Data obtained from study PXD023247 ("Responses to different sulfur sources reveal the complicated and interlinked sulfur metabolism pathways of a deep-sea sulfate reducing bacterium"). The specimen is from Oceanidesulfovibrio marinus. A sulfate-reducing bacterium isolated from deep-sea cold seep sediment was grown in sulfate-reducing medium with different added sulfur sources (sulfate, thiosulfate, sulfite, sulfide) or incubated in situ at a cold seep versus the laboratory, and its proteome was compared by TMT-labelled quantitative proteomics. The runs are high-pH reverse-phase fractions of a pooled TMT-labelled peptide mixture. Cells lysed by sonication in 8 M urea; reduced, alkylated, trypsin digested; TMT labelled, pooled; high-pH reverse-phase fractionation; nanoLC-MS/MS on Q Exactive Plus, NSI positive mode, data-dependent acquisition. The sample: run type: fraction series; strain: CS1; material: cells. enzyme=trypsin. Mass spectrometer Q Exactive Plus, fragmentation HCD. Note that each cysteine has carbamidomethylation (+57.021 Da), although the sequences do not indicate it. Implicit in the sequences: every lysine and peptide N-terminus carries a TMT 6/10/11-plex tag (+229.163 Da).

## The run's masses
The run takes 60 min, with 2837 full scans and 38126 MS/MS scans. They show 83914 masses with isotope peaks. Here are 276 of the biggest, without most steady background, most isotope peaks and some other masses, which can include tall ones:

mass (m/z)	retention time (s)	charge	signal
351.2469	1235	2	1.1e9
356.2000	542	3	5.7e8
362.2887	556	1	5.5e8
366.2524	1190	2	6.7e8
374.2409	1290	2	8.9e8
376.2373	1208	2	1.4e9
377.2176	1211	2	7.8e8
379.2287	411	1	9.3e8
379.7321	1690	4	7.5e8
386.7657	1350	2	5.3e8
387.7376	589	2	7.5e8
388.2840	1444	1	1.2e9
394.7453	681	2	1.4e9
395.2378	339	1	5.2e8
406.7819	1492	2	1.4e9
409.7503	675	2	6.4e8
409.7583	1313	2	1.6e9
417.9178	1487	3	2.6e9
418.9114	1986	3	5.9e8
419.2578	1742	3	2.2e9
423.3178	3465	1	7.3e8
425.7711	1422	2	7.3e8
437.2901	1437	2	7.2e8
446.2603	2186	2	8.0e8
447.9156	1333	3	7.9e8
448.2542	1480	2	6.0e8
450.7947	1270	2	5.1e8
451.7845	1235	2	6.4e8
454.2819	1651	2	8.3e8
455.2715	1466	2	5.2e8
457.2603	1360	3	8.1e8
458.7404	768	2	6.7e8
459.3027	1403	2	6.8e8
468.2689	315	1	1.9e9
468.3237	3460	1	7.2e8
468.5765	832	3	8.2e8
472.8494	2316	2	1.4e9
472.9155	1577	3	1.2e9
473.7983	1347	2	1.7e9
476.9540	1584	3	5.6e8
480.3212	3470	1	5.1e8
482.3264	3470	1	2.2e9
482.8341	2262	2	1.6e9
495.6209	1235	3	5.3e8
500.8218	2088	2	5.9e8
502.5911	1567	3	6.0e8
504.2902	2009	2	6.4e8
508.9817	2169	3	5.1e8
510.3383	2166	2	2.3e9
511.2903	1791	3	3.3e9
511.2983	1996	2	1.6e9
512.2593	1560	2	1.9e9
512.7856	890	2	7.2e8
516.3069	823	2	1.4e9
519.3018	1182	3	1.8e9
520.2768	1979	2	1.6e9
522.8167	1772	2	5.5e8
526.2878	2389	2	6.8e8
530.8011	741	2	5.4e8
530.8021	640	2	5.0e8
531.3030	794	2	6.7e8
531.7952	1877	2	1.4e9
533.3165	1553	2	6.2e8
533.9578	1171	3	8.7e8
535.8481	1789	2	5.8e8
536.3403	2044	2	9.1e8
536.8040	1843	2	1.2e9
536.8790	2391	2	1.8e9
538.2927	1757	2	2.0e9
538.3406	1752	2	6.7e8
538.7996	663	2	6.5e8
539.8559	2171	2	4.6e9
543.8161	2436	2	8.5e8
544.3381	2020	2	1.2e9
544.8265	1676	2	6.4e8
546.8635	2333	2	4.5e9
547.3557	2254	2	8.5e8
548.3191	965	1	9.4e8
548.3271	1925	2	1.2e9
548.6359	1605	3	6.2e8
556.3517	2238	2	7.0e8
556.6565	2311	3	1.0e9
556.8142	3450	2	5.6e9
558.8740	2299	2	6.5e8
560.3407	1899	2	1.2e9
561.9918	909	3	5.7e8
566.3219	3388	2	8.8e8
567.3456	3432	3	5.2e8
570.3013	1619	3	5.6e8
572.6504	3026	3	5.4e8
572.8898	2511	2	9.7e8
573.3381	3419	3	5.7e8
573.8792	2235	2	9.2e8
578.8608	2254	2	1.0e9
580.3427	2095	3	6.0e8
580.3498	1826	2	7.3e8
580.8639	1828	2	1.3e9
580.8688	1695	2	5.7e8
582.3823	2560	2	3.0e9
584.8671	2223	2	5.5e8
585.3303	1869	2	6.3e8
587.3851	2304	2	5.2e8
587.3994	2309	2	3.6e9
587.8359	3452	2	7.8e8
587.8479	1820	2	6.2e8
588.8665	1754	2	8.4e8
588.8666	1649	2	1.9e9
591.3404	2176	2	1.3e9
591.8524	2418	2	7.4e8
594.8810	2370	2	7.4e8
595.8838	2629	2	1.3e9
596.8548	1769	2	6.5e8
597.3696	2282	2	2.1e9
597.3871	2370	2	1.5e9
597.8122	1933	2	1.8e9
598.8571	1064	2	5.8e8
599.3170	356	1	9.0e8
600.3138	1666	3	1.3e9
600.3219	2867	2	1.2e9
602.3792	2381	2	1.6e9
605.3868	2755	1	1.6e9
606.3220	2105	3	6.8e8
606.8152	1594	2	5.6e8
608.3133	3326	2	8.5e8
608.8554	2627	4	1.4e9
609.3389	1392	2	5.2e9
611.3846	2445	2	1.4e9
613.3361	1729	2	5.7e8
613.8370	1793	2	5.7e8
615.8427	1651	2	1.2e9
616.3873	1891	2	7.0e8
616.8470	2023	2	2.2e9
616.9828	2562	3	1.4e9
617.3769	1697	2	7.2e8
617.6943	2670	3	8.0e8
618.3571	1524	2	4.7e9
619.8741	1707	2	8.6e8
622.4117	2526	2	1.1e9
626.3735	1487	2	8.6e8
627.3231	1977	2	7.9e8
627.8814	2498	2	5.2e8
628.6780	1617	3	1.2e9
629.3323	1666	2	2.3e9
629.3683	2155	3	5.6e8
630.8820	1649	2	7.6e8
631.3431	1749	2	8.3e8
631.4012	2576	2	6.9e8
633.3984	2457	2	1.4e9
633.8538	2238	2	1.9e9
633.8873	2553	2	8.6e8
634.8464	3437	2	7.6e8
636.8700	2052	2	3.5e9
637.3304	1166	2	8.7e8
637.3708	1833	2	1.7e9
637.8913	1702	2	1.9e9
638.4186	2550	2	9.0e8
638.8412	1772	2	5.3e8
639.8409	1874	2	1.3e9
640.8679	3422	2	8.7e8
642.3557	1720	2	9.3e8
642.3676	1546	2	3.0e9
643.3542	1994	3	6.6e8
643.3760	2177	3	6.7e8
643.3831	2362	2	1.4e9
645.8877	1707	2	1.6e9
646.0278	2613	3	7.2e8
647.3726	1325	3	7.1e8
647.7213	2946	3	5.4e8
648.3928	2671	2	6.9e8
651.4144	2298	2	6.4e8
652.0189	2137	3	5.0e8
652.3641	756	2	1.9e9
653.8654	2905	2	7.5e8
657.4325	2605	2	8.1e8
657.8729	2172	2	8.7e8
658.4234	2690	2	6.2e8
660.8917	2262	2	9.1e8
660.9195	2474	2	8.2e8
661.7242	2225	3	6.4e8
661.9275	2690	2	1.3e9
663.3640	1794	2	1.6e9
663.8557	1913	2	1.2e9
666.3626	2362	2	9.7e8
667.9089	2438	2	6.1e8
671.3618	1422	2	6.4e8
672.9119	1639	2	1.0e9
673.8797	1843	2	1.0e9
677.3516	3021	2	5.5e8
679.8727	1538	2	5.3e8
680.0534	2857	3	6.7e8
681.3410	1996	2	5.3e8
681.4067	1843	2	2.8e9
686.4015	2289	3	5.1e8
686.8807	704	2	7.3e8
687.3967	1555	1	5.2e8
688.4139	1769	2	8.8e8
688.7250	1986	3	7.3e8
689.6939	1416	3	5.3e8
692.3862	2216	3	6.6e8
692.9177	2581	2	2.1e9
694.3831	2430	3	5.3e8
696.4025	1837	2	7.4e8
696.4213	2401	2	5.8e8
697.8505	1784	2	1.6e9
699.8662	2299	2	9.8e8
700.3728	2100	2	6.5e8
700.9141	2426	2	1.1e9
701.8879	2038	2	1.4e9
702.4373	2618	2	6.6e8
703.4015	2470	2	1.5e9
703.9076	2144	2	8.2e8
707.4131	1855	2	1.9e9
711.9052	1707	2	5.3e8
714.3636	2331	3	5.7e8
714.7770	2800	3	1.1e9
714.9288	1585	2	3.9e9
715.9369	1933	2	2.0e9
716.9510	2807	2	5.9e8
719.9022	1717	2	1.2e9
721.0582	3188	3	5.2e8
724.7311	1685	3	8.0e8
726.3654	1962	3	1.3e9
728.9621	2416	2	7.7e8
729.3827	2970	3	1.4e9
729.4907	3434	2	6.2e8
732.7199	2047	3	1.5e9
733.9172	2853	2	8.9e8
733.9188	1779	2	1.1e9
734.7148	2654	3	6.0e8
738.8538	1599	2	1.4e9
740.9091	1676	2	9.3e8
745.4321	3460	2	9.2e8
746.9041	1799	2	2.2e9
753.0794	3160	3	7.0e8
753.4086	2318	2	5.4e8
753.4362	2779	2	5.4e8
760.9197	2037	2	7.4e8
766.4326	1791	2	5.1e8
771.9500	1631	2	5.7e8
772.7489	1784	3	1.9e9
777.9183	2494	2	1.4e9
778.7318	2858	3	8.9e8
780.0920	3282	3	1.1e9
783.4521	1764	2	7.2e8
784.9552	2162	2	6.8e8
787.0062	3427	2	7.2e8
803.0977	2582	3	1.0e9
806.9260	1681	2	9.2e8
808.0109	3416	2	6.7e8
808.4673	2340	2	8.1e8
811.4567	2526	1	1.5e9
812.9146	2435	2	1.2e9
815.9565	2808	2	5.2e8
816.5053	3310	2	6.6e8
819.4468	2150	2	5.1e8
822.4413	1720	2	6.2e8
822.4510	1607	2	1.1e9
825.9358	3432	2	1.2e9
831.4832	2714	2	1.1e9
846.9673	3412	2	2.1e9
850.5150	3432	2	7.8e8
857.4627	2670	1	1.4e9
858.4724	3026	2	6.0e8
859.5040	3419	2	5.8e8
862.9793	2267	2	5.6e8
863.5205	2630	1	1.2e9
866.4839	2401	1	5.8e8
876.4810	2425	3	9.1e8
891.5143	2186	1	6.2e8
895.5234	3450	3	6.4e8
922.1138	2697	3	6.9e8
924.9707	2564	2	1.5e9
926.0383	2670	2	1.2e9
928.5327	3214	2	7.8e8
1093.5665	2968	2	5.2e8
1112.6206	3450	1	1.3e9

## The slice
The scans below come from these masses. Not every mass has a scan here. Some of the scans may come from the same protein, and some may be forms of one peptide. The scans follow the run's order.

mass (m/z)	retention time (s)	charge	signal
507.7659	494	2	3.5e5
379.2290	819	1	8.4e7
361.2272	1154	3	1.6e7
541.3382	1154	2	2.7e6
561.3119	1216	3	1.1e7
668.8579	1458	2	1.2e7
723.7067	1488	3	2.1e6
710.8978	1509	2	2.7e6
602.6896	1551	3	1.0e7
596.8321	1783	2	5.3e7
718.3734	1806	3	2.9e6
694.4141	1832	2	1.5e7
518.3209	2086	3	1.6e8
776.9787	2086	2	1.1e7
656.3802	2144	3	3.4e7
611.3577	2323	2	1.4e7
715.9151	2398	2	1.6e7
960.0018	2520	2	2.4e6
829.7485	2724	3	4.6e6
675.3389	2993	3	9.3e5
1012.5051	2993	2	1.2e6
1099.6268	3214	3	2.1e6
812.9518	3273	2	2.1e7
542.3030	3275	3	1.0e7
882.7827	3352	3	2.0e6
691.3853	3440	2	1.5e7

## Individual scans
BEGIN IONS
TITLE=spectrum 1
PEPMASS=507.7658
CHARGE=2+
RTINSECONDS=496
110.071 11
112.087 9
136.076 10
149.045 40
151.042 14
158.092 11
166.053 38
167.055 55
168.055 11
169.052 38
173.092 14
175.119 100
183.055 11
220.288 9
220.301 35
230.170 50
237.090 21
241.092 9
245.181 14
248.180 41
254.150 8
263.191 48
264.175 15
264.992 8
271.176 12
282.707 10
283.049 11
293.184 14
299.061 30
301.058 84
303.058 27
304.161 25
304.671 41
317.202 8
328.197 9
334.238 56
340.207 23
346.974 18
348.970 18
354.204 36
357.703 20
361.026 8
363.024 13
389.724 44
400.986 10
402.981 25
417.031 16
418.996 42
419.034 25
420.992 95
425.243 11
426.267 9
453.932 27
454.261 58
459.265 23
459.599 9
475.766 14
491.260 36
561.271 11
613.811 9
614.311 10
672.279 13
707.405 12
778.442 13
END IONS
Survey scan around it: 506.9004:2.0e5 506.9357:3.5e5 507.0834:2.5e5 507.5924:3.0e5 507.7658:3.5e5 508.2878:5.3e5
Peak labels:
166.053 → y1+
237.090 → y2+
561.271 → y6+
317.202 → b1+
454.261 → b2+
304.671 → b4++
707.405 → b5+
354.204 → b5++
778.442 → b6+
389.724 → b6++
425.243 → b7++
173.092 → y2-CH4SO+
426.267 → a2+
475.766 → p-CH4SO++
110.071 → imm. H
230.170 → tag ion
Peptide matches:
  SHPGVAAM[Oxidation], firm

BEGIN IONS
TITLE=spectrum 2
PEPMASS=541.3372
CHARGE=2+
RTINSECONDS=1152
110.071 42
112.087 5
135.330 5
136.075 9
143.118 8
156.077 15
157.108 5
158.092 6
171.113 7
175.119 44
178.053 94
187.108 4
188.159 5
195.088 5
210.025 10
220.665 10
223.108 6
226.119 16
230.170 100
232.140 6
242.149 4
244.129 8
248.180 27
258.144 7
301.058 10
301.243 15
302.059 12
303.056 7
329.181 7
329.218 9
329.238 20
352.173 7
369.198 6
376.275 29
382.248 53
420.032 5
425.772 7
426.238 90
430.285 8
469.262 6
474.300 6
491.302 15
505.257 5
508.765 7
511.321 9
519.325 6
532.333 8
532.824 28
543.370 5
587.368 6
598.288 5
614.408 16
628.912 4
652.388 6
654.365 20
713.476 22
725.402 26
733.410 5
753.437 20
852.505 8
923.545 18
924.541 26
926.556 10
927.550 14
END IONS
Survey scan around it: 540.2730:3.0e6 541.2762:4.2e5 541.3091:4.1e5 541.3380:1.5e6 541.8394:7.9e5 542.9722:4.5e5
Peak labels:
175.119 → y1+
232.140 → y2+
369.198 → y3+
652.388 → y6+
753.437 → y7+
329.238 → b1+
430.285 → b2+
543.370 → b3+
614.408 → b4+
713.476 → b5+
425.772 → b6++
157.108 → y1-H2O+
158.092 → y1-NH3+
352.173 → y3-NH3+
301.243 → a1+
532.333 → p-H2O++
532.824 → p-NH3++
110.071 → imm. H
112.087 → imm. R-NH3
230.170 → tag ion
Peptide matches:
  VTLAVHGR, firm

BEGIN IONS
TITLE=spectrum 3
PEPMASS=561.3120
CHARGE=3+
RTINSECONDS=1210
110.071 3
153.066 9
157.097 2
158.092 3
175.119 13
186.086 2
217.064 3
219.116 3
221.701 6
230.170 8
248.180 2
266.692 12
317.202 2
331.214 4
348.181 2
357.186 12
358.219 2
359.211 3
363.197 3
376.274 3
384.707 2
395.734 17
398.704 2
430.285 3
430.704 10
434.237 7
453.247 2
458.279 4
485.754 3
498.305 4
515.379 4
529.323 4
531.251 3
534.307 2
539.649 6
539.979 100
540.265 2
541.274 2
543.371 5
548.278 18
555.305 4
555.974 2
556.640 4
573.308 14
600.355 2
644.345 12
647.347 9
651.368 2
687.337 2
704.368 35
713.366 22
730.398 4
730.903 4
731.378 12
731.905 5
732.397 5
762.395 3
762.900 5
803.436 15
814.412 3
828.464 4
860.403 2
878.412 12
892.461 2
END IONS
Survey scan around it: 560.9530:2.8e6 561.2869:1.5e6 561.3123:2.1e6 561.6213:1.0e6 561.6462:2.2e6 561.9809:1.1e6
Peak labels:
175.119 → y1+
266.692 → y2++
331.214 → y3++
395.734 → y4++
453.247 → y5++
317.202 → b1+
430.285 → b2+
543.371 → b3+
892.461 → b6+
158.092 → y1-NH3+
828.464 → b6-CH4SO+
515.379 → a3+
539.979 → p-CH4SO+++
555.305 → p-H2O+++
230.170 → tag ion
Peptide matches:
  SLIM[Oxidation]SDEEKR, good

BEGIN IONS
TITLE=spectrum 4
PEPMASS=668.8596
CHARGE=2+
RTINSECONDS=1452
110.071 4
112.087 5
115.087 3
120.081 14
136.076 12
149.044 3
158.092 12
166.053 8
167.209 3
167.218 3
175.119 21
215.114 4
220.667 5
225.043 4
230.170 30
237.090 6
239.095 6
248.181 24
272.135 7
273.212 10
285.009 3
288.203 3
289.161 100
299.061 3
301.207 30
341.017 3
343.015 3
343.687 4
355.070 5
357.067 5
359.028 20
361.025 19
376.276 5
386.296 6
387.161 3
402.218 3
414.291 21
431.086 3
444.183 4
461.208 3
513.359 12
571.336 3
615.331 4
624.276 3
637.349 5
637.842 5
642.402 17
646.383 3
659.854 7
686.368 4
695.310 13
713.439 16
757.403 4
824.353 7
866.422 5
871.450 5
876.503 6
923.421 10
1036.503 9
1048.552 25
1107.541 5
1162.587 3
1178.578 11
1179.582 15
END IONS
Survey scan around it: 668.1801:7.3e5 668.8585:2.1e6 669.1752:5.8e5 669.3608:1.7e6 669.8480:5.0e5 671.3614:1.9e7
Peak labels:
175.119 → y1+
289.161 → y3+
461.208 → y5+
624.276 → y6+
695.310 → y7+
824.353 → y8+
923.421 → y9+
1036.503 → y10+
301.207 → b1+
414.291 → b2+
513.359 → b3+
642.402 → b4+
713.439 → b5+
876.503 → b6+
1048.552 → b8+
1162.587 → b10+
158.092 → y1-NH3+
215.114 → y2-NH3+
272.135 → y3-NH3+
387.161 → y4-NH3+
444.183 → y5-NH3+
273.212 → a1+
386.296 → a2+
659.854 → p-H2O++
112.087 → imm. R-NH3
136.076 → imm. Y
230.170 → tag ion
Peptide matches:
  AIVEAYGDGGR, firm

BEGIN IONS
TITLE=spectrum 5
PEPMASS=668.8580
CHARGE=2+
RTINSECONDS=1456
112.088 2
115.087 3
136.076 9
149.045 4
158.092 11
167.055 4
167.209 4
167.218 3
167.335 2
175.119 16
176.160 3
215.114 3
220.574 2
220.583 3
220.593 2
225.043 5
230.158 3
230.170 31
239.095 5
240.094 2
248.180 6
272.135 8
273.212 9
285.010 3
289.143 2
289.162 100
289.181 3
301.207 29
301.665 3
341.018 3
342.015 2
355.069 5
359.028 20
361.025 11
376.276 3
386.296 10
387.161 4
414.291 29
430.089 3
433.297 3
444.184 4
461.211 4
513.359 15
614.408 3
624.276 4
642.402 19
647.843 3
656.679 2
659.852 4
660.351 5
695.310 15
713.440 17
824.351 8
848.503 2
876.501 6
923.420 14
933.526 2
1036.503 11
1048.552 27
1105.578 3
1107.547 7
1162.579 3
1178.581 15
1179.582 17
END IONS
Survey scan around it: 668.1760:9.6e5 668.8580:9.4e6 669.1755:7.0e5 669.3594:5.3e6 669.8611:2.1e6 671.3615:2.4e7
Same precursor as scan 4 and at about the same time. Recurring here: scan 4's y1+, y3+, y5+, y6+, y7+, y8+, y9+ and y10+.
Peak labels:
175.119 → y1+
289.162 → y3+
461.211 → y5+
624.276 → y6+
695.310 → y7+
824.351 → y8+
923.420 → y9+
1036.503 → y10+
301.207 → b1+
414.291 → b2+
513.359 → b3+
642.402 → b4+
713.440 → b5+
876.501 → b6+
933.526 → b7+
1048.552 → b8+
1105.578 → b9+
158.092 → y1-NH3+
215.114 → y2-NH3+
272.135 → y3-NH3+
387.161 → y4-NH3+
444.184 → y5-NH3+
273.212 → a1+
386.296 → a2+
614.408 → a4+
848.503 → a6+
659.852 → p-H2O++
112.088 → imm. R-NH3
136.076 → imm. Y
230.170 → tag ion
660.351 → p-H2O++ 13C
Peptide matches:
  AIVEAYGDGGR, firm

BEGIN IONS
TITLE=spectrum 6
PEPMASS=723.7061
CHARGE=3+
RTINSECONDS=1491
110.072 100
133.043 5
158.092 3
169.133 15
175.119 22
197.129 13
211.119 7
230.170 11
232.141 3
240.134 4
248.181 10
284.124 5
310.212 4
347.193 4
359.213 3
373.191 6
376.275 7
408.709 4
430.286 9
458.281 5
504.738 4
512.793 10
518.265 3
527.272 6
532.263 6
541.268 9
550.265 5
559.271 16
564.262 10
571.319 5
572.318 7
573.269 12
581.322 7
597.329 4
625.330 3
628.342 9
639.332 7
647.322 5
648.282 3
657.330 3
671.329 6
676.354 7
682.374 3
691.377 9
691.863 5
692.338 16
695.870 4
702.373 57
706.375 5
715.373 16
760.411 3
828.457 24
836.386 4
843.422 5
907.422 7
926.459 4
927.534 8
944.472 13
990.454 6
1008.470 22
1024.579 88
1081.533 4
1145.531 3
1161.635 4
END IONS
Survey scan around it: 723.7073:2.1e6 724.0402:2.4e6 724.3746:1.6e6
Peak labels:
175.119 → y1+
571.319 → y5+
628.342 → y6+
715.373 → y7+
828.457 → y8+
927.534 → y9+
1024.579 → y10+
512.793 → y10++
1161.635 → y11+
581.322 → y11++
359.213 → b1+
458.281 → b2+
676.354 → b4+
836.386 → b5+
907.422 → b6+
1008.470 → b7+
1145.531 → b8+
573.269 → b8++
671.329 → b10++
158.092 → y1-NH3+
572.318 → y11-H2O++
843.422 → b6-CH4SO+
944.472 → b7-CH4SO+
990.454 → b7-H2O+
1081.533 → b8-CH4SO+
564.262 → b8-H2O++
430.286 → a2+
702.373 → p-CH4SO+++
169.133 → int. PV-CO
197.129 → int. PV
310.212 → int. PVL
110.072 → imm. H
133.043 → imm. C(cam)
230.170 → tag ion
Peptide matches:
  EVM[Oxidation]ACATHPVLSGPAVER, firm

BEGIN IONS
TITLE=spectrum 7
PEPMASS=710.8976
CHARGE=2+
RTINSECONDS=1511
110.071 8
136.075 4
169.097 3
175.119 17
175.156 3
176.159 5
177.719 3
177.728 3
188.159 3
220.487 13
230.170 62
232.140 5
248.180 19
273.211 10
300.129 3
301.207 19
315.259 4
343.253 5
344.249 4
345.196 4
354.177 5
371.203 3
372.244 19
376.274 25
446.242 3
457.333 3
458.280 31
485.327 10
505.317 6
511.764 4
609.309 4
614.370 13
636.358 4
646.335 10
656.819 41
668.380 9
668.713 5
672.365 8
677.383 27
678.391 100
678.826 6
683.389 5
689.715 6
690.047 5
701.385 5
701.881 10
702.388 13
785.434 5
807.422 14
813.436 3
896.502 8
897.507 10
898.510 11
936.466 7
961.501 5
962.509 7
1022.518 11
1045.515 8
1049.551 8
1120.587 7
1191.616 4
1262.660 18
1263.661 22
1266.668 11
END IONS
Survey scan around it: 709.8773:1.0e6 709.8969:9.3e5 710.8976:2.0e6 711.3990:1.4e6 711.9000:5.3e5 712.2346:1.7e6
Peak labels:
376.274 → y1+
505.317 → y2+
636.358 → y3+
807.422 → y5+
936.466 → y6+
1049.551 → y7+
1120.587 → y8+
301.207 → b1+
372.244 → b2+
485.327 → b3+
614.370 → b4+
785.434 → b6+
1045.515 → b8+
273.211 → a1+
344.249 → a2+
457.333 → a3+
702.388 → p-NH3++
230.170 → tag ion
Peptide matches:
  AALEGNMEK, firm

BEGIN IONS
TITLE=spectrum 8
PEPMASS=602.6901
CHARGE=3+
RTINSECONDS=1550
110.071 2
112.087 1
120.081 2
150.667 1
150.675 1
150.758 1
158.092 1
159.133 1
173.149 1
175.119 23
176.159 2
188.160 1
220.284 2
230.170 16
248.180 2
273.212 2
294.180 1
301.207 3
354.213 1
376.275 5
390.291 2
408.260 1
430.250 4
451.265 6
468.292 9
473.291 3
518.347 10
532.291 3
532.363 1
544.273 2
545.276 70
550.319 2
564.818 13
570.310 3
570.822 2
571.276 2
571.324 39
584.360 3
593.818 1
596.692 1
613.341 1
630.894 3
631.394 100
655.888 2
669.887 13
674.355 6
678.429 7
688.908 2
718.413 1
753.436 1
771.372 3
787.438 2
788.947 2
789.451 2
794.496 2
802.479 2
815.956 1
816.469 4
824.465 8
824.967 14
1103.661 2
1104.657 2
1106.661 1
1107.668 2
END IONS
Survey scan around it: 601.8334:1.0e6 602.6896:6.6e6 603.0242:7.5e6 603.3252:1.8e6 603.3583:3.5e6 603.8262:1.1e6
Peak labels:
175.119 → y1+
468.292 → y4+
678.429 → y6+
518.347 → y7++
631.394 → y9++
688.908 → y10++
753.436 → y11++
301.207 → b1+
430.250 → b2+
545.276 → b3+
771.372 → b5+
564.818 → b6++
613.341 → b7++
669.887 → b8++
718.413 → b9++
816.469 → b11++
158.092 → y1-NH3+
354.213 → y3-NH3+
451.265 → y4-NH3+
273.212 → a1+
294.180 → int. PPV
584.360 → int. PEK
794.496 → int. PEKPL
112.087 → imm. R-NH3
230.170 → tag ion
Peptide matches:
  AEDPEKPLPPVR, firm

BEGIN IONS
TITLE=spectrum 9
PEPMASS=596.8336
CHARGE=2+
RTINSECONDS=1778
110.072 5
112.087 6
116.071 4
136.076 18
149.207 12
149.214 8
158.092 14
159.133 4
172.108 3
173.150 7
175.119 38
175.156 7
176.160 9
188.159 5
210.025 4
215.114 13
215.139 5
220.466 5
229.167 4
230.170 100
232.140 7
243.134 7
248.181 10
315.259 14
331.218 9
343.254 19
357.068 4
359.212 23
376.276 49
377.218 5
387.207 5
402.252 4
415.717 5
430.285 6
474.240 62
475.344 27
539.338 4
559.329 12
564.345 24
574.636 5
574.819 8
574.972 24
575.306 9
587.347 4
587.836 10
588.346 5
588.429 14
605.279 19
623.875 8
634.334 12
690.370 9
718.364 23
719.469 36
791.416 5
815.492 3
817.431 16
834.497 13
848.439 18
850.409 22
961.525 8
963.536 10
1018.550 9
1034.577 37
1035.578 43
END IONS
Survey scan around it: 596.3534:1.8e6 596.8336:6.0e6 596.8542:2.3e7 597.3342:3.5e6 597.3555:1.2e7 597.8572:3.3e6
Peak labels:
175.119 → y1+
232.140 → y2+
634.334 → y6+
850.409 → y8+
343.254 → b1+
430.285 → b2+
559.329 → b3+
690.370 → b4+
791.416 → b5+
848.439 → b6+
961.525 → b7+
1018.550 → b8+
158.092 → y1-NH3+
215.114 → y2-NH3+
315.259 → a1+
112.087 → imm. R-NH3
230.170 → tag ion
Peptide matches:
  ISEMTGIGR, firm

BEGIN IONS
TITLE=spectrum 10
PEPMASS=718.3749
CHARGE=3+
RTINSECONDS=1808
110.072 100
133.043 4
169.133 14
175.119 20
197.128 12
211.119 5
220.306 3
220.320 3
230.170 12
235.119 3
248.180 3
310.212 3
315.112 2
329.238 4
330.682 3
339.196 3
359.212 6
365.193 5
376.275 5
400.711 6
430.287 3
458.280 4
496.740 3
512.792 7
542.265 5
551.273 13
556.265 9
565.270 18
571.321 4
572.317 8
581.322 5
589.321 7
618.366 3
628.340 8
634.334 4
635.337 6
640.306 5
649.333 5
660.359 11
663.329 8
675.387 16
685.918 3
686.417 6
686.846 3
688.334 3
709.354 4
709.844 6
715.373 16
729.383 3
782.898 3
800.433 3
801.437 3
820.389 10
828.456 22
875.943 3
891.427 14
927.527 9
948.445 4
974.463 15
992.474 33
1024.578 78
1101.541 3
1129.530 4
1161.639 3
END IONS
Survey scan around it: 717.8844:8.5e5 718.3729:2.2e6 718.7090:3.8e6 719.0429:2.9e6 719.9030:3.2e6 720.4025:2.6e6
Against scan 6, the neutral mass is about 15.99 Da lighter. Recurring here: scan 6's y6+, y7+, y8+, y9+, y10+, y10++, y11+ and y11++. Shifted by that mass: that scan's b4+ to 660.359, b5+ to 820.389, b6+ to 891.427, b7+ to 992.474, b8+ to 1129.530.
Peak labels:
175.119 → y1+
571.321 → y5+
628.340 → y6+
715.373 → y7+
828.456 → y8+
927.527 → y9+
1024.578 → y10+
512.792 → y10++
1161.639 → y11+
581.322 → y11++
782.898 → y15++
359.212 → b1+
458.280 → b2+
589.321 → b3+
660.359 → b4+
820.389 → b5+
891.427 → b6+
992.474 → b7+
1129.530 → b8+
565.270 → b8++
663.329 → b10++
875.943 → b15++
572.317 → y11-H2O++
974.463 → b7-H2O+
556.265 → b8-H2O++
430.287 → a2+
1101.541 → a8+
169.133 → int. PV-CO
197.128 → int. PV
235.119 → int. HP
310.212 → int. PVL
110.072 → imm. H
133.043 → imm. C(cam)
230.170 → tag ion
Peptide matches:
  EVMACATHPVLSGPAVER, firm

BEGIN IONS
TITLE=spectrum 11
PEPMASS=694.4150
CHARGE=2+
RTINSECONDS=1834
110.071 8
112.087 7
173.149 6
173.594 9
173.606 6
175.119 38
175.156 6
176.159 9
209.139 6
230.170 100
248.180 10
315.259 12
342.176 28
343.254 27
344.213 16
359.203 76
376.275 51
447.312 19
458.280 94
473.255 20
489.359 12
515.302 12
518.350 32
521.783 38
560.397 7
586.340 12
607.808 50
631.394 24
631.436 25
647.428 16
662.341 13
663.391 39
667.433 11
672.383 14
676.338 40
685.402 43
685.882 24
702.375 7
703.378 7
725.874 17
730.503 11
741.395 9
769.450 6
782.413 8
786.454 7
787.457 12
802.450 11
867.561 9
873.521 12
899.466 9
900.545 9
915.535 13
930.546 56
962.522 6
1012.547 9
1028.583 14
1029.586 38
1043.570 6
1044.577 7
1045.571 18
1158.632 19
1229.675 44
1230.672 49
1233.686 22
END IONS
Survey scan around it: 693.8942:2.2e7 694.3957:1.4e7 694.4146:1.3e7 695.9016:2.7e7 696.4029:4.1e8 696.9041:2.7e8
Peak labels:
376.275 → y1+
489.359 → y2+
560.397 → y3+
647.428 → y4+
873.521 → y6+
930.546 → y7+
1045.571 → y8+
343.254 → b1+
458.280 → b2+
515.302 → b3+
741.395 → b5+
899.466 → b7+
1012.547 → b8+
315.259 → a1+
685.402 → p-H2O++
230.170 → tag ion
Peptide matches:
  LDGPESAIK, firm
Looks chimeric with: NELVTLEPSR, 2+, precursor 693.89. Ions: y1+ 175.119, y3+ 359.203, b2+ 473.255, b3+ 586.340, y6+ 702.375, b5+ 786.454, b7+ 1028.583, y9+ 1043.570

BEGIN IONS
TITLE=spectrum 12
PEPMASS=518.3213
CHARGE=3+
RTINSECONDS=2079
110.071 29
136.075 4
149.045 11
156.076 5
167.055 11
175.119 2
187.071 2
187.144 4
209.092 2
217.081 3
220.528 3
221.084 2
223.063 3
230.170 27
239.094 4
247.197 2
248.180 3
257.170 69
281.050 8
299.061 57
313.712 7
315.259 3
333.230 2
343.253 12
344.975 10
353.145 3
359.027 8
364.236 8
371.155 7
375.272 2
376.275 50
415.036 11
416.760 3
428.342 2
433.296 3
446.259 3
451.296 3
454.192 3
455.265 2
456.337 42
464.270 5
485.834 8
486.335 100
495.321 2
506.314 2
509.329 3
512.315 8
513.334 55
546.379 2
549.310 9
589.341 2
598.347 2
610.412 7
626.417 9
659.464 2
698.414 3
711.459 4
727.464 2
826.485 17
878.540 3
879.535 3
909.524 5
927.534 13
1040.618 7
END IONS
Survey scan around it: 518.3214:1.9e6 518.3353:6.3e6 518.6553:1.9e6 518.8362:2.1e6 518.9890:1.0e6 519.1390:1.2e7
Peak labels:
376.275 → y1+
513.334 → y2+
257.170 → y2++
626.417 → y3+
313.712 → y3++
727.464 → y4+
364.236 → y4++
549.310 → y8++
343.253 → b1+
456.337 → b2+
610.412 → b4+
711.459 → b5+
826.485 → b6+
927.534 → b7+
1040.618 → b8+
589.341 → b9++
495.321 → y2-H2O+
909.524 → b7-H2O+
315.259 → a1+
428.342 → a2+
512.315 → p-H2O+++
217.081 → int. TD
371.155 → int. PGTD
110.071 → imm. H
230.170 → tag ion
Peptide matches:
  LLPGTDTLHK, firm

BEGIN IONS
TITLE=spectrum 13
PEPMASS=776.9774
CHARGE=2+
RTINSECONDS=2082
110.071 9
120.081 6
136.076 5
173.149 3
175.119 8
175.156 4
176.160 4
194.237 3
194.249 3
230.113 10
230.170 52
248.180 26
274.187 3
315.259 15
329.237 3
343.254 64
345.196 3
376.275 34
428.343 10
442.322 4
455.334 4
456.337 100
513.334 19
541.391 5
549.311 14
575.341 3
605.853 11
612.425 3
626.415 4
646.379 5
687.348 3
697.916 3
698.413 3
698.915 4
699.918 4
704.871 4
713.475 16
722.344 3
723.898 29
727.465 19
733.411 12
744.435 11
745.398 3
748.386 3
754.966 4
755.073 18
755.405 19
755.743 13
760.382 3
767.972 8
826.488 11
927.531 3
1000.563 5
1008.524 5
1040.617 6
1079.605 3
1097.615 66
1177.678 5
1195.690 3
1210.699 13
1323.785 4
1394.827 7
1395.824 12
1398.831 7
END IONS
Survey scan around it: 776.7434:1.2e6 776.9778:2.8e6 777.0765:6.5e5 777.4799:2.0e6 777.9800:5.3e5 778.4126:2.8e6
Same neutral mass as scan 12, in a different charge state and at about the same time. The peaks in common include that scan's b6+, b7+, b8+, y1+, y2+, y3+, y4+ and y8++.
Peak labels:
376.275 → y1+
513.334 → y2+
626.415 → y3+
727.465 → y4+
1000.563 → y7+
1097.615 → y8+
549.311 → y8++
1210.699 → y9+
605.853 → y9++
343.254 → b1+
456.337 → b2+
826.488 → b6+
927.531 → b7+
1040.617 → b8+
1177.678 → b9+
1079.605 → y8-H2O+
315.259 → a1+
428.343 → a2+
767.972 → p-H2O++
110.071 → imm. H
230.170 → tag ion
Peptide matches:
  LLPGTDTLHK, firm

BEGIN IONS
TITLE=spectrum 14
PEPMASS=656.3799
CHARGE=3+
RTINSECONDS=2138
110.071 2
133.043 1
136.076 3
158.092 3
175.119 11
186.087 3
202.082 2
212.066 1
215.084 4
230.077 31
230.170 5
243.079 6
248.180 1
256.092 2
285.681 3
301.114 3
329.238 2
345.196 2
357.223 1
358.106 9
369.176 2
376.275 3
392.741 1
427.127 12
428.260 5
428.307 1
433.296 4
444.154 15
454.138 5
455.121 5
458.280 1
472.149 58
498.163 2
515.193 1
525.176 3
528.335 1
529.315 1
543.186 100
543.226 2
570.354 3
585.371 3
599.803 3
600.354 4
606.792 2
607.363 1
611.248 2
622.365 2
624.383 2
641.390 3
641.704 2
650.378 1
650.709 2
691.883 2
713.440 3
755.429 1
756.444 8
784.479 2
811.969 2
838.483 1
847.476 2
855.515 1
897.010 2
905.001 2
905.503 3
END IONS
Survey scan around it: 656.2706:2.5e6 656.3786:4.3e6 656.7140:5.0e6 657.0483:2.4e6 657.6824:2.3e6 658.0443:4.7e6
Peak labels:
175.119 → y1+
585.371 → y5+
428.260 → y7++
755.429 → y14++
811.969 → y15++
345.196 → b1+
458.280 → b2+
529.315 → b3+
600.354 → b4+
713.440 → b5+
784.479 → b6+
855.515 → b7+
691.883 → b11++
847.476 → b14++
897.010 → b15++
158.092 → y1-NH3+
357.223 → y3-H2O+
838.483 → y7-NH3+
650.378 → p-H2O+++
650.709 → p-NH3+++
230.170 → tag ion
Peptide matches:
  DLAALAAQENRPLTVR, good

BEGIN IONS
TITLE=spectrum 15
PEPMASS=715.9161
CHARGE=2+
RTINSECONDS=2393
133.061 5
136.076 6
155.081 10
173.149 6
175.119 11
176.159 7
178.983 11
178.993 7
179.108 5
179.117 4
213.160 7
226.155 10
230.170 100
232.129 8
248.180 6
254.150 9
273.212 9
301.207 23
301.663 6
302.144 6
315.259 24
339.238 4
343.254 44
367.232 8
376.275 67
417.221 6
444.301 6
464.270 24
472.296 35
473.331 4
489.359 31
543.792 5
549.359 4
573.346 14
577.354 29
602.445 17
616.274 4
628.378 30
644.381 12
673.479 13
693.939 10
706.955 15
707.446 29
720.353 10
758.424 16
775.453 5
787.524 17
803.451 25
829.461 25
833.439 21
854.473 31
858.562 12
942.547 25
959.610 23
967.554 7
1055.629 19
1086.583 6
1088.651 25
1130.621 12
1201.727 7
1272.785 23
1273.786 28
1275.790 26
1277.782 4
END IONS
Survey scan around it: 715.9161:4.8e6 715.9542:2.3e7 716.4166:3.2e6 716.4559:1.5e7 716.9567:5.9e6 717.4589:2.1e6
Peak labels:
175.119 → y1+
628.378 → y6+
854.473 → y8+
967.554 → y9+
1130.621 → y10+
301.207 → b1+
464.270 → b2+
577.354 → b3+
803.451 → b5+
302.144 → y3-NH3+
273.212 → a1+
549.359 → a3+
775.453 → a5+
367.232 → int. PLVG
136.076 → imm. Y
230.170 → tag ion
Peptide matches:
  AYLPEPLVGSR, firm

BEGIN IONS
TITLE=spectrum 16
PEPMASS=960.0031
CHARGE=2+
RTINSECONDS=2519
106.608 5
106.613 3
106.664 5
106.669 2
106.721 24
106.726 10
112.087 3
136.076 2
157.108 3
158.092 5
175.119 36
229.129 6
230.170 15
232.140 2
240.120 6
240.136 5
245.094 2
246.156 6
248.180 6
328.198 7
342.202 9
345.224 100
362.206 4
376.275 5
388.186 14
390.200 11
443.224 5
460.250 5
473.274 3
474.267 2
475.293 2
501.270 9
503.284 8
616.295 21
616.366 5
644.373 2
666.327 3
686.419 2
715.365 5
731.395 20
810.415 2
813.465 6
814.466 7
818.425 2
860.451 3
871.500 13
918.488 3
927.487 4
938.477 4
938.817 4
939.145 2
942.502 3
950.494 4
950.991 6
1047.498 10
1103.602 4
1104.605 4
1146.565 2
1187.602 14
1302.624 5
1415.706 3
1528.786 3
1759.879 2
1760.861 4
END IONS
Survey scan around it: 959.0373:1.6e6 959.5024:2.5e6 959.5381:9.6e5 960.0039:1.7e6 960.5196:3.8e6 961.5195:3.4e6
Peak labels:
175.119 → y1+
232.140 → y2+
345.224 → y3+
474.267 → y4+
644.373 → y6+
871.500 → y8+
1187.602 → y12+
1302.624 → y13+
1415.706 → y14+
1528.786 → y15+
390.200 → b1+
503.284 → b2+
616.366 → b3+
731.395 → b4+
818.425 → b5+
1047.498 → b8+
1146.565 → b9+
157.108 → y1-H2O+
158.092 → y1-NH3+
328.198 → y3-NH3+
362.206 → a1+
475.293 → a2+
950.494 → p-H2O++
950.991 → p-NH3++
342.202 → int. LLD
112.087 → imm. R-NH3
230.170 → tag ion
Peptide matches:
  CLLDSGGDVQGLELGR with an M+1 precursor, firm

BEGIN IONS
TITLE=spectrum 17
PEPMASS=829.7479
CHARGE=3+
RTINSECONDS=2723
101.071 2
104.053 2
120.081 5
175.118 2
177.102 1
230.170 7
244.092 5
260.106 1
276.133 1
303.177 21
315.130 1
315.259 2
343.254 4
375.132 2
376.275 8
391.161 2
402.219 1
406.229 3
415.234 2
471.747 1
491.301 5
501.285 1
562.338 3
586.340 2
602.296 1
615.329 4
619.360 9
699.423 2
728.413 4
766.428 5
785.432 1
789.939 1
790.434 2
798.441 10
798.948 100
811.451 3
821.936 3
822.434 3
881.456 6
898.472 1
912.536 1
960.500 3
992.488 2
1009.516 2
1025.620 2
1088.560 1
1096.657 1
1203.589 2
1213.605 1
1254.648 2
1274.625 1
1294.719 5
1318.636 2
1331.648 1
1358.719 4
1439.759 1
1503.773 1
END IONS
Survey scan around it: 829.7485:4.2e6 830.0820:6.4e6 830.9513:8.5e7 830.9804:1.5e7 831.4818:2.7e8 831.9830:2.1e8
Peak labels:
376.275 → y1+
491.301 → y2+
562.338 → y3+
619.360 → y4+
766.428 → y5+
881.456 → y6+
1009.516 → y7+
1213.605 → y9+
402.219 → b2+
501.285 → b3+
615.329 → b4+
728.413 → b5+
960.500 → b7+
1088.560 → b8+
1203.589 → b9+
1274.625 → b10+
1331.648 → b11+
992.488 → y7-NH3+
811.451 → b6-H2O+
244.092 → int. DAG
276.133 → int. AGF
315.130 → int. QDA
375.132 → int. MQD
391.161 → int. FQD
101.071 → imm. Q
104.053 → imm. M
120.081 → imm. F
230.170 → tag ion
Peptide matches:
  GDVNLTMQDAGFQDFGADK, firm

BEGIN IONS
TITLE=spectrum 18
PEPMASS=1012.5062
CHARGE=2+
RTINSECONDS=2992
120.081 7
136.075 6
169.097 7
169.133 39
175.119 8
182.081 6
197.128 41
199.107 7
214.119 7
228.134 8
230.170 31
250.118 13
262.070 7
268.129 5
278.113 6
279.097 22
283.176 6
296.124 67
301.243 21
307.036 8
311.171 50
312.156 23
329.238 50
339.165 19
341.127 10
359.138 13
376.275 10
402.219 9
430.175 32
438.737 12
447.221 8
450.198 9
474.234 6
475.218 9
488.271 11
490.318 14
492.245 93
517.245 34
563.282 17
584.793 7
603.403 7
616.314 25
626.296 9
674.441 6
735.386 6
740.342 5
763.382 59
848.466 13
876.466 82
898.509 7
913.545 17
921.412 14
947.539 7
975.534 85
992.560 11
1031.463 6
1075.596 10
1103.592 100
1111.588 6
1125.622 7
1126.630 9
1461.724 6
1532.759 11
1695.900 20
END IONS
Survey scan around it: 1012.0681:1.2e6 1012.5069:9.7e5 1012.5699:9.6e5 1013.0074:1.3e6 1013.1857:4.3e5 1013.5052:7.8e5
Peak labels:
182.081 → y1+
296.124 → y2+
492.245 → y4+
563.282 → y5+
921.412 → y8+
402.219 → b2+
517.245 → b3+
616.314 → b4+
763.382 → b5+
876.466 → b6+
975.534 → b7+
1103.592 → b8+
1461.724 → b11+
1532.759 → b12+
278.113 → y2-H2O+
279.097 → y2-NH3+
474.234 → y4-H2O+
475.218 → y4-NH3+
1031.463 → y9-H2O+
735.386 → a5+
848.466 → a6+
947.539 → a7+
1075.596 → a8+
169.097 → int. AP
169.133 → int. PV-CO
197.128 → int. PV
199.107 → int. PT
214.119 → int. VN
228.134 → int. VQ
311.171 → int. PVN
341.127 → int. PTC-H2O
359.138 → int. PTC
430.175 → int. PTCA
626.296 → int. PTCAPV
120.081 → imm. F
136.075 → imm. Y
230.170 → tag ion
Peptide matches:
  GDDVFIVQPTCAPVNY, firm

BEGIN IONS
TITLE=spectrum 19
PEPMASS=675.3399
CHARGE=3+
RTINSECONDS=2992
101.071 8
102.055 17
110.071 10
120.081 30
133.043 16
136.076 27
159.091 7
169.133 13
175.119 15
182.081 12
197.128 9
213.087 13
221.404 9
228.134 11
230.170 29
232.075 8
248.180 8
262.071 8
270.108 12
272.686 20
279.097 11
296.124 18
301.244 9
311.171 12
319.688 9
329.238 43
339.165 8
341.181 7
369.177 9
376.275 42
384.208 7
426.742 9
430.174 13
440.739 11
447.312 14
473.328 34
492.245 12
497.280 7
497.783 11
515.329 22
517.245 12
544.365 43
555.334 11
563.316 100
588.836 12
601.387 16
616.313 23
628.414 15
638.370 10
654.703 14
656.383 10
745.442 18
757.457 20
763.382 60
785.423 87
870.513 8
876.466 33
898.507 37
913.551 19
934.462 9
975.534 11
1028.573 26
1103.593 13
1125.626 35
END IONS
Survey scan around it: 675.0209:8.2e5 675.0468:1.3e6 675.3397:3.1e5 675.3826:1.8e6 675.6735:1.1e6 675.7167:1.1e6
The same neutral mass as scan 18, in a different charge state and at about the same time. Shared peaks include that scan's b4+, b5+, b6+, b7+, b8+, y1+, y2+ and y4+.
Peak labels:
182.081 → y1+
296.124 → y2+
492.245 → y4+
517.245 → b3+
616.313 → b4+
763.382 → b5+
876.466 → b6+
975.534 → b7+
1103.593 → b8+
279.097 → y2-NH3+
384.208 → b2-H2O+
311.171 → int. PVN
430.174 → int. PTCA
101.071 → imm. Q
120.081 → imm. F
133.043 → imm. C(cam)
136.076 → imm. Y
230.170 → tag ion
Peptide matches:
  GDDVFIVQPTCAPVNY, firm

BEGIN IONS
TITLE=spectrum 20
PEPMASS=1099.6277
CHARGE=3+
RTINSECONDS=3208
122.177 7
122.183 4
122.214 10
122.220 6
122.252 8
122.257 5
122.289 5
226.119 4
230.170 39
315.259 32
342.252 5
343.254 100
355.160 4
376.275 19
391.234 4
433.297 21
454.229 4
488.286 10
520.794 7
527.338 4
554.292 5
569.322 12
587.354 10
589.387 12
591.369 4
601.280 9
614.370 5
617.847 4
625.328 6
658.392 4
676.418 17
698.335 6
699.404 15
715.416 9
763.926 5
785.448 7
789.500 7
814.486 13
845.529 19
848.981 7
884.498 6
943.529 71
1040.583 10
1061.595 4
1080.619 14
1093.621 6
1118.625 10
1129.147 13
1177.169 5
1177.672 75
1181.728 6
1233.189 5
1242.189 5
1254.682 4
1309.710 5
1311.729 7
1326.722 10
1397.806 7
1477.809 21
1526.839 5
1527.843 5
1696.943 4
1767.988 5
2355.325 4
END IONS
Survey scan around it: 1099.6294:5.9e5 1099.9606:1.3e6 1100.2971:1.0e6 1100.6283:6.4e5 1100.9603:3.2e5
Peak labels:
376.275 → y1+
845.529 → y6+
1061.595 → y8+
1118.625 → y9+
1326.722 → b11+
230.170 → tag ion
Peptide matches:
  QLVVDANNATAPQGSLAAILGSEPTATVK with an M+2 precursor, tentative

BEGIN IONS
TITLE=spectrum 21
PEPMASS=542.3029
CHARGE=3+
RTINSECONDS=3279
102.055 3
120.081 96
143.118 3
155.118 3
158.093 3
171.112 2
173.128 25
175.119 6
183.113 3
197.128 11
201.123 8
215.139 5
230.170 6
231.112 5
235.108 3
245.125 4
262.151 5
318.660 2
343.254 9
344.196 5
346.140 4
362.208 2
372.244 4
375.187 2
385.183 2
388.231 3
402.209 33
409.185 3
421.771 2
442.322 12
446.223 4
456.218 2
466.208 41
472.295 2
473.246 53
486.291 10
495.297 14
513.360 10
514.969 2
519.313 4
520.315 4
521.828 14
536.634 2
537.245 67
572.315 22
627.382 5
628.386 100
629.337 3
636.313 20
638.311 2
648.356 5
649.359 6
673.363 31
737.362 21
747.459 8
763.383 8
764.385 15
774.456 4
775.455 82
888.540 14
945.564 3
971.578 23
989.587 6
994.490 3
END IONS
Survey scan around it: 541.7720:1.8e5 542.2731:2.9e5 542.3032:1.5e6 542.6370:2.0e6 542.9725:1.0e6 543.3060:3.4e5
Peak labels:
175.119 → y1+
262.151 → y2+
409.185 → y3+
466.208 → y4+
537.245 → y5+
636.313 → y6+
318.660 → y6++
737.362 → y7+
343.254 → b1+
442.322 → b2+
513.360 → b3+
628.386 → b4+
775.455 → b5+
888.540 → b6+
989.587 → b7+
158.093 → y1-NH3+
245.125 → y2-NH3+
402.209 → y4-CH4SO+
473.246 → y5-CH4SO+
572.315 → y6-CH4SO+
673.363 → y7-CH4SO+
971.578 → b7-H2O+
747.459 → a5+
143.118 → int. VA-CO
171.112 → int. VA
173.128 → int. TV-CO
183.113 → int. TV-H2O
197.128 → int. LT-H2O
201.123 → int. TV
215.139 → int. LT
344.196 → int. FLT-H2O
362.208 → int. FLT
120.081 → imm. F
230.170 → tag ion
Peptide matches:
  LVADFLTVAGM[Oxidation]SR, firm

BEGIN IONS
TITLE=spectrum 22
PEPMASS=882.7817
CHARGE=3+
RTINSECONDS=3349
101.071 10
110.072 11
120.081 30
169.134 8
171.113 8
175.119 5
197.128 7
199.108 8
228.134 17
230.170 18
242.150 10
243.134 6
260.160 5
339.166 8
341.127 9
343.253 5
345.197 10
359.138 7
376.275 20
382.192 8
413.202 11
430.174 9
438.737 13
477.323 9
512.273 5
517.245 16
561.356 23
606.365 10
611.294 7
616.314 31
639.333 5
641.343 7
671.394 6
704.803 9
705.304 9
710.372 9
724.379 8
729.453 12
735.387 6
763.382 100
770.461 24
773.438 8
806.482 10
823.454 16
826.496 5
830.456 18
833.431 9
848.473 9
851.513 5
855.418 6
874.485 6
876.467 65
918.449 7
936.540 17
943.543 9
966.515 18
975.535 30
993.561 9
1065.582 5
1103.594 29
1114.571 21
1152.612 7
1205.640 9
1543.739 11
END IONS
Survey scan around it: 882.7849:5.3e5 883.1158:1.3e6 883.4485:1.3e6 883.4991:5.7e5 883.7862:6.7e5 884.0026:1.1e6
Compared with scan 19, the neutral mass is about 622.33 Da heavier. Shared peaks include scan 19's b3+, b4+, b5+, b6+, b7+ and b8+. Moved by the same mass: that scan's y2+ to 918.449 (y7+ here), y4+ to 1114.571 (y9+ here).
Peak labels:
260.160 → y2+
641.343 → y5+
918.449 → y7+
1114.571 → y9+
1543.739 → y13+
517.245 → b3+
616.314 → b4+
763.382 → b5+
876.467 → b6+
975.535 → b7+
1103.594 → b8+
242.150 → y2-H2O+
243.134 → y2-NH3+
735.387 → a5+
848.473 → a6+
169.134 → int. PV-CO
171.113 → int. PT-CO
197.128 → int. PV
199.108 → int. PT
228.134 → int. VQ
341.127 → int. PTC-H2O
359.138 → int. PTC
382.192 → int. HLM
430.174 → int. PTCA
611.294 → int. PVNYH
724.379 → int. PVNYHL
101.071 → imm. Q
110.072 → imm. H
120.081 → imm. F
230.170 → tag ion
Peptide matches:
  GDDVFIVQPTCAPVNYHLMQL, firm

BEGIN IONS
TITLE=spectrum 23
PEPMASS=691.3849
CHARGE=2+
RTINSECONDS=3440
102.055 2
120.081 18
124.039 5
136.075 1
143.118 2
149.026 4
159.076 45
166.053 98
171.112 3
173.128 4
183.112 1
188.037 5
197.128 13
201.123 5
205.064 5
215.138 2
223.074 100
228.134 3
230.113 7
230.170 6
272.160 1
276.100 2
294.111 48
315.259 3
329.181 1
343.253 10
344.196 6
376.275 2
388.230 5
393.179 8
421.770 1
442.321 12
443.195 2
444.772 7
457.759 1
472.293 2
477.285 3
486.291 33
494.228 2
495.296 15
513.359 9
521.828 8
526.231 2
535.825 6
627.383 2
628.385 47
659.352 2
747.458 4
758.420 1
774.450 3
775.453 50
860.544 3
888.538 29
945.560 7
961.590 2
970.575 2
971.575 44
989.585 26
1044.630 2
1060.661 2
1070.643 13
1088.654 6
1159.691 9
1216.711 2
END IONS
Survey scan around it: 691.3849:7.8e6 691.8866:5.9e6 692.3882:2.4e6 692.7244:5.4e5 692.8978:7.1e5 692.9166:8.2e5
Relative to scan 21, this peptide measures about 243.13 Da lighter. Recurring here: that scan's b1+, b2+, b3+, b4+, b5+, b6+ and b7+. Moved by the same mass: scan 21's y3+ to 166.053 (y1+ here), y4+ to 223.074 (y2+ here), y5+ to 294.111 (y3+ here), y6+ to 393.179 (y4+ here), y7+ to 494.228 (y5+ here).
Peak labels:
166.053 → y1+
223.074 → y2+
294.111 → y3+
393.179 → y4+
494.228 → y5+
343.253 → b1+
442.321 → b2+
513.359 → b3+
628.385 → b4+
775.453 → b5+
888.538 → b6+
989.585 → b7+
1088.654 → b8+
1159.691 → b9+
1216.711 → b10+
102.055 → y1-CH4SO+
159.076 → y2-CH4SO+
205.064 → y2-H2O+
230.113 → y3-CH4SO+
276.100 → y3-H2O+
329.181 → y4-CH4SO+
971.575 → b7-H2O+
1070.643 → b8-H2O+
315.259 → a1+
747.458 → a5+
860.544 → a6+
961.590 → a7+
1060.661 → a8+
143.118 → int. VA-CO
171.112 → int. VA
173.128 → int. TV-CO
183.112 → int. TV-H2O
197.128 → int. LT-H2O
201.123 → int. TV
215.138 → int. LT
228.134 → int. VAG
272.160 → int. TVA
120.081 → imm. F
230.170 → tag ion
Peptide matches:
  LVADFLTVAGM[Oxidation], firm

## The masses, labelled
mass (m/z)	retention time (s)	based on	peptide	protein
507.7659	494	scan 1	SHPGVAAM[Oxidation]	Histone-lysine N-methyltransferase (A0ABX6NHI6)
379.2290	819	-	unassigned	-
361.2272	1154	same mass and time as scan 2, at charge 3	VTLAVHGR	Translocation and assembly module TamB C-terminal domain-containing protein (A0ABX6NHN5)
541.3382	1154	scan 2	VTLAVHGR	Translocation and assembly module TamB C-terminal domain-containing protein (A0ABX6NHN5)
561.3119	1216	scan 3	SLIM[Oxidation]SDEEKR	ftsH
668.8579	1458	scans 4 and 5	AIVEAYGDGGR	Histone-lysine N-methyltransferase (A0ABX6NHI6)
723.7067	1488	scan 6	EVM[Oxidation]ACATHPVLSGPAVER	prs
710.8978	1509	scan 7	AALEGNMEK	Translocation and assembly module TamB C-terminal domain-containing protein (A0ABX6NHN5)
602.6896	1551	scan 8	AEDPEKPLPPVR	Translocation and assembly module TamB C-terminal domain-containing protein (A0ABX6NHN5)
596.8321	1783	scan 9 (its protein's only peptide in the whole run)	ISEMTGIGR	Monovalent cation/H+ antiporter subunit D family protein (A0A6P1ZK62) (rests on one peptide)
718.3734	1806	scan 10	EVMACATHPVLSGPAVER	prs
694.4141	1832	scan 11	LDGPESAIK	Translocation and assembly module TamB C-terminal domain-containing protein (A0ABX6NHN5)
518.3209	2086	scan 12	LLPGTDTLHK	ftsH
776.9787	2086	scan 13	LLPGTDTLHK	ftsH
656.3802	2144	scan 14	DLAALAAQENRPLTVR	Histone-lysine N-methyltransferase (A0ABX6NHI6)
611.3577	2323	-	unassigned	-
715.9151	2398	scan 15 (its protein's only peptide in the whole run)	AYLPEPLVGSR	Glycosyltransferase (A0ABX6NAL0) (rests on one peptide)
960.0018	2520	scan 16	CLLDSGGDVQGLELGR with an M+1 precursor	Translocation and assembly module TamB C-terminal domain-containing protein (A0ABX6NHN5)
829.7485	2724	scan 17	GDVNLTMQDAGFQDFGADK	Translocation and assembly module TamB C-terminal domain-containing protein (A0ABX6NHN5)
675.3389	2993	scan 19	GDDVFIVQPTCAPVNY	prs
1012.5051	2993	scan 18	GDDVFIVQPTCAPVNY	prs
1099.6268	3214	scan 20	QLVVDANNATAPQGSLAAILGSEPTATVK with an M+2 precursor (uncertain)	Translocation and assembly module TamB C-terminal domain-containing protein (A0ABX6NHN5), if the peptide is right
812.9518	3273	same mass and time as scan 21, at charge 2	LVADFLTVAGM[Oxidation]SR	prs
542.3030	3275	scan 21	LVADFLTVAGM[Oxidation]SR	prs
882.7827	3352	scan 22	GDDVFIVQPTCAPVNYHLMQL	prs
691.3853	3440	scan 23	LVADFLTVAGM[Oxidation]	prs

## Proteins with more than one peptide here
- Scans 1, 4, 5 and 14: 3 peptides of Histone-lysine N-methyltransferase (E8L03_14670, A0ABX6NHI6). These scans cover residues 191-206, 398-405 and 408-418 of its 449 residues.
- Scans 2, 7, 8, 11, 16 and 17: 6 peptides of Translocation and assembly module TamB C-terminal domain-containing protein (E8L03_14915, A0ABX6NHN5). These scans cover residues 190-198, 321-344, 408-426, 444-455 and 1228-1236 of its 1534 residues. Scan 20 may belong here too.
- Scans 3, 12 and 13: 2 peptides of ATP-dependent zinc metalloprotease FtsH (ftsH, A0ABX6NET4). These scans cover residues 401-410 and 425-434 of its 668 residues.
- Scans 6, 10, 18, 19, 21, 22 and 23: 5 peptides of Ribose-phosphate pyrophosphokinase (prs, A0A6P1ZM53). These scans cover residues 51-71, 112-124 and 241-258 of its 312 residues.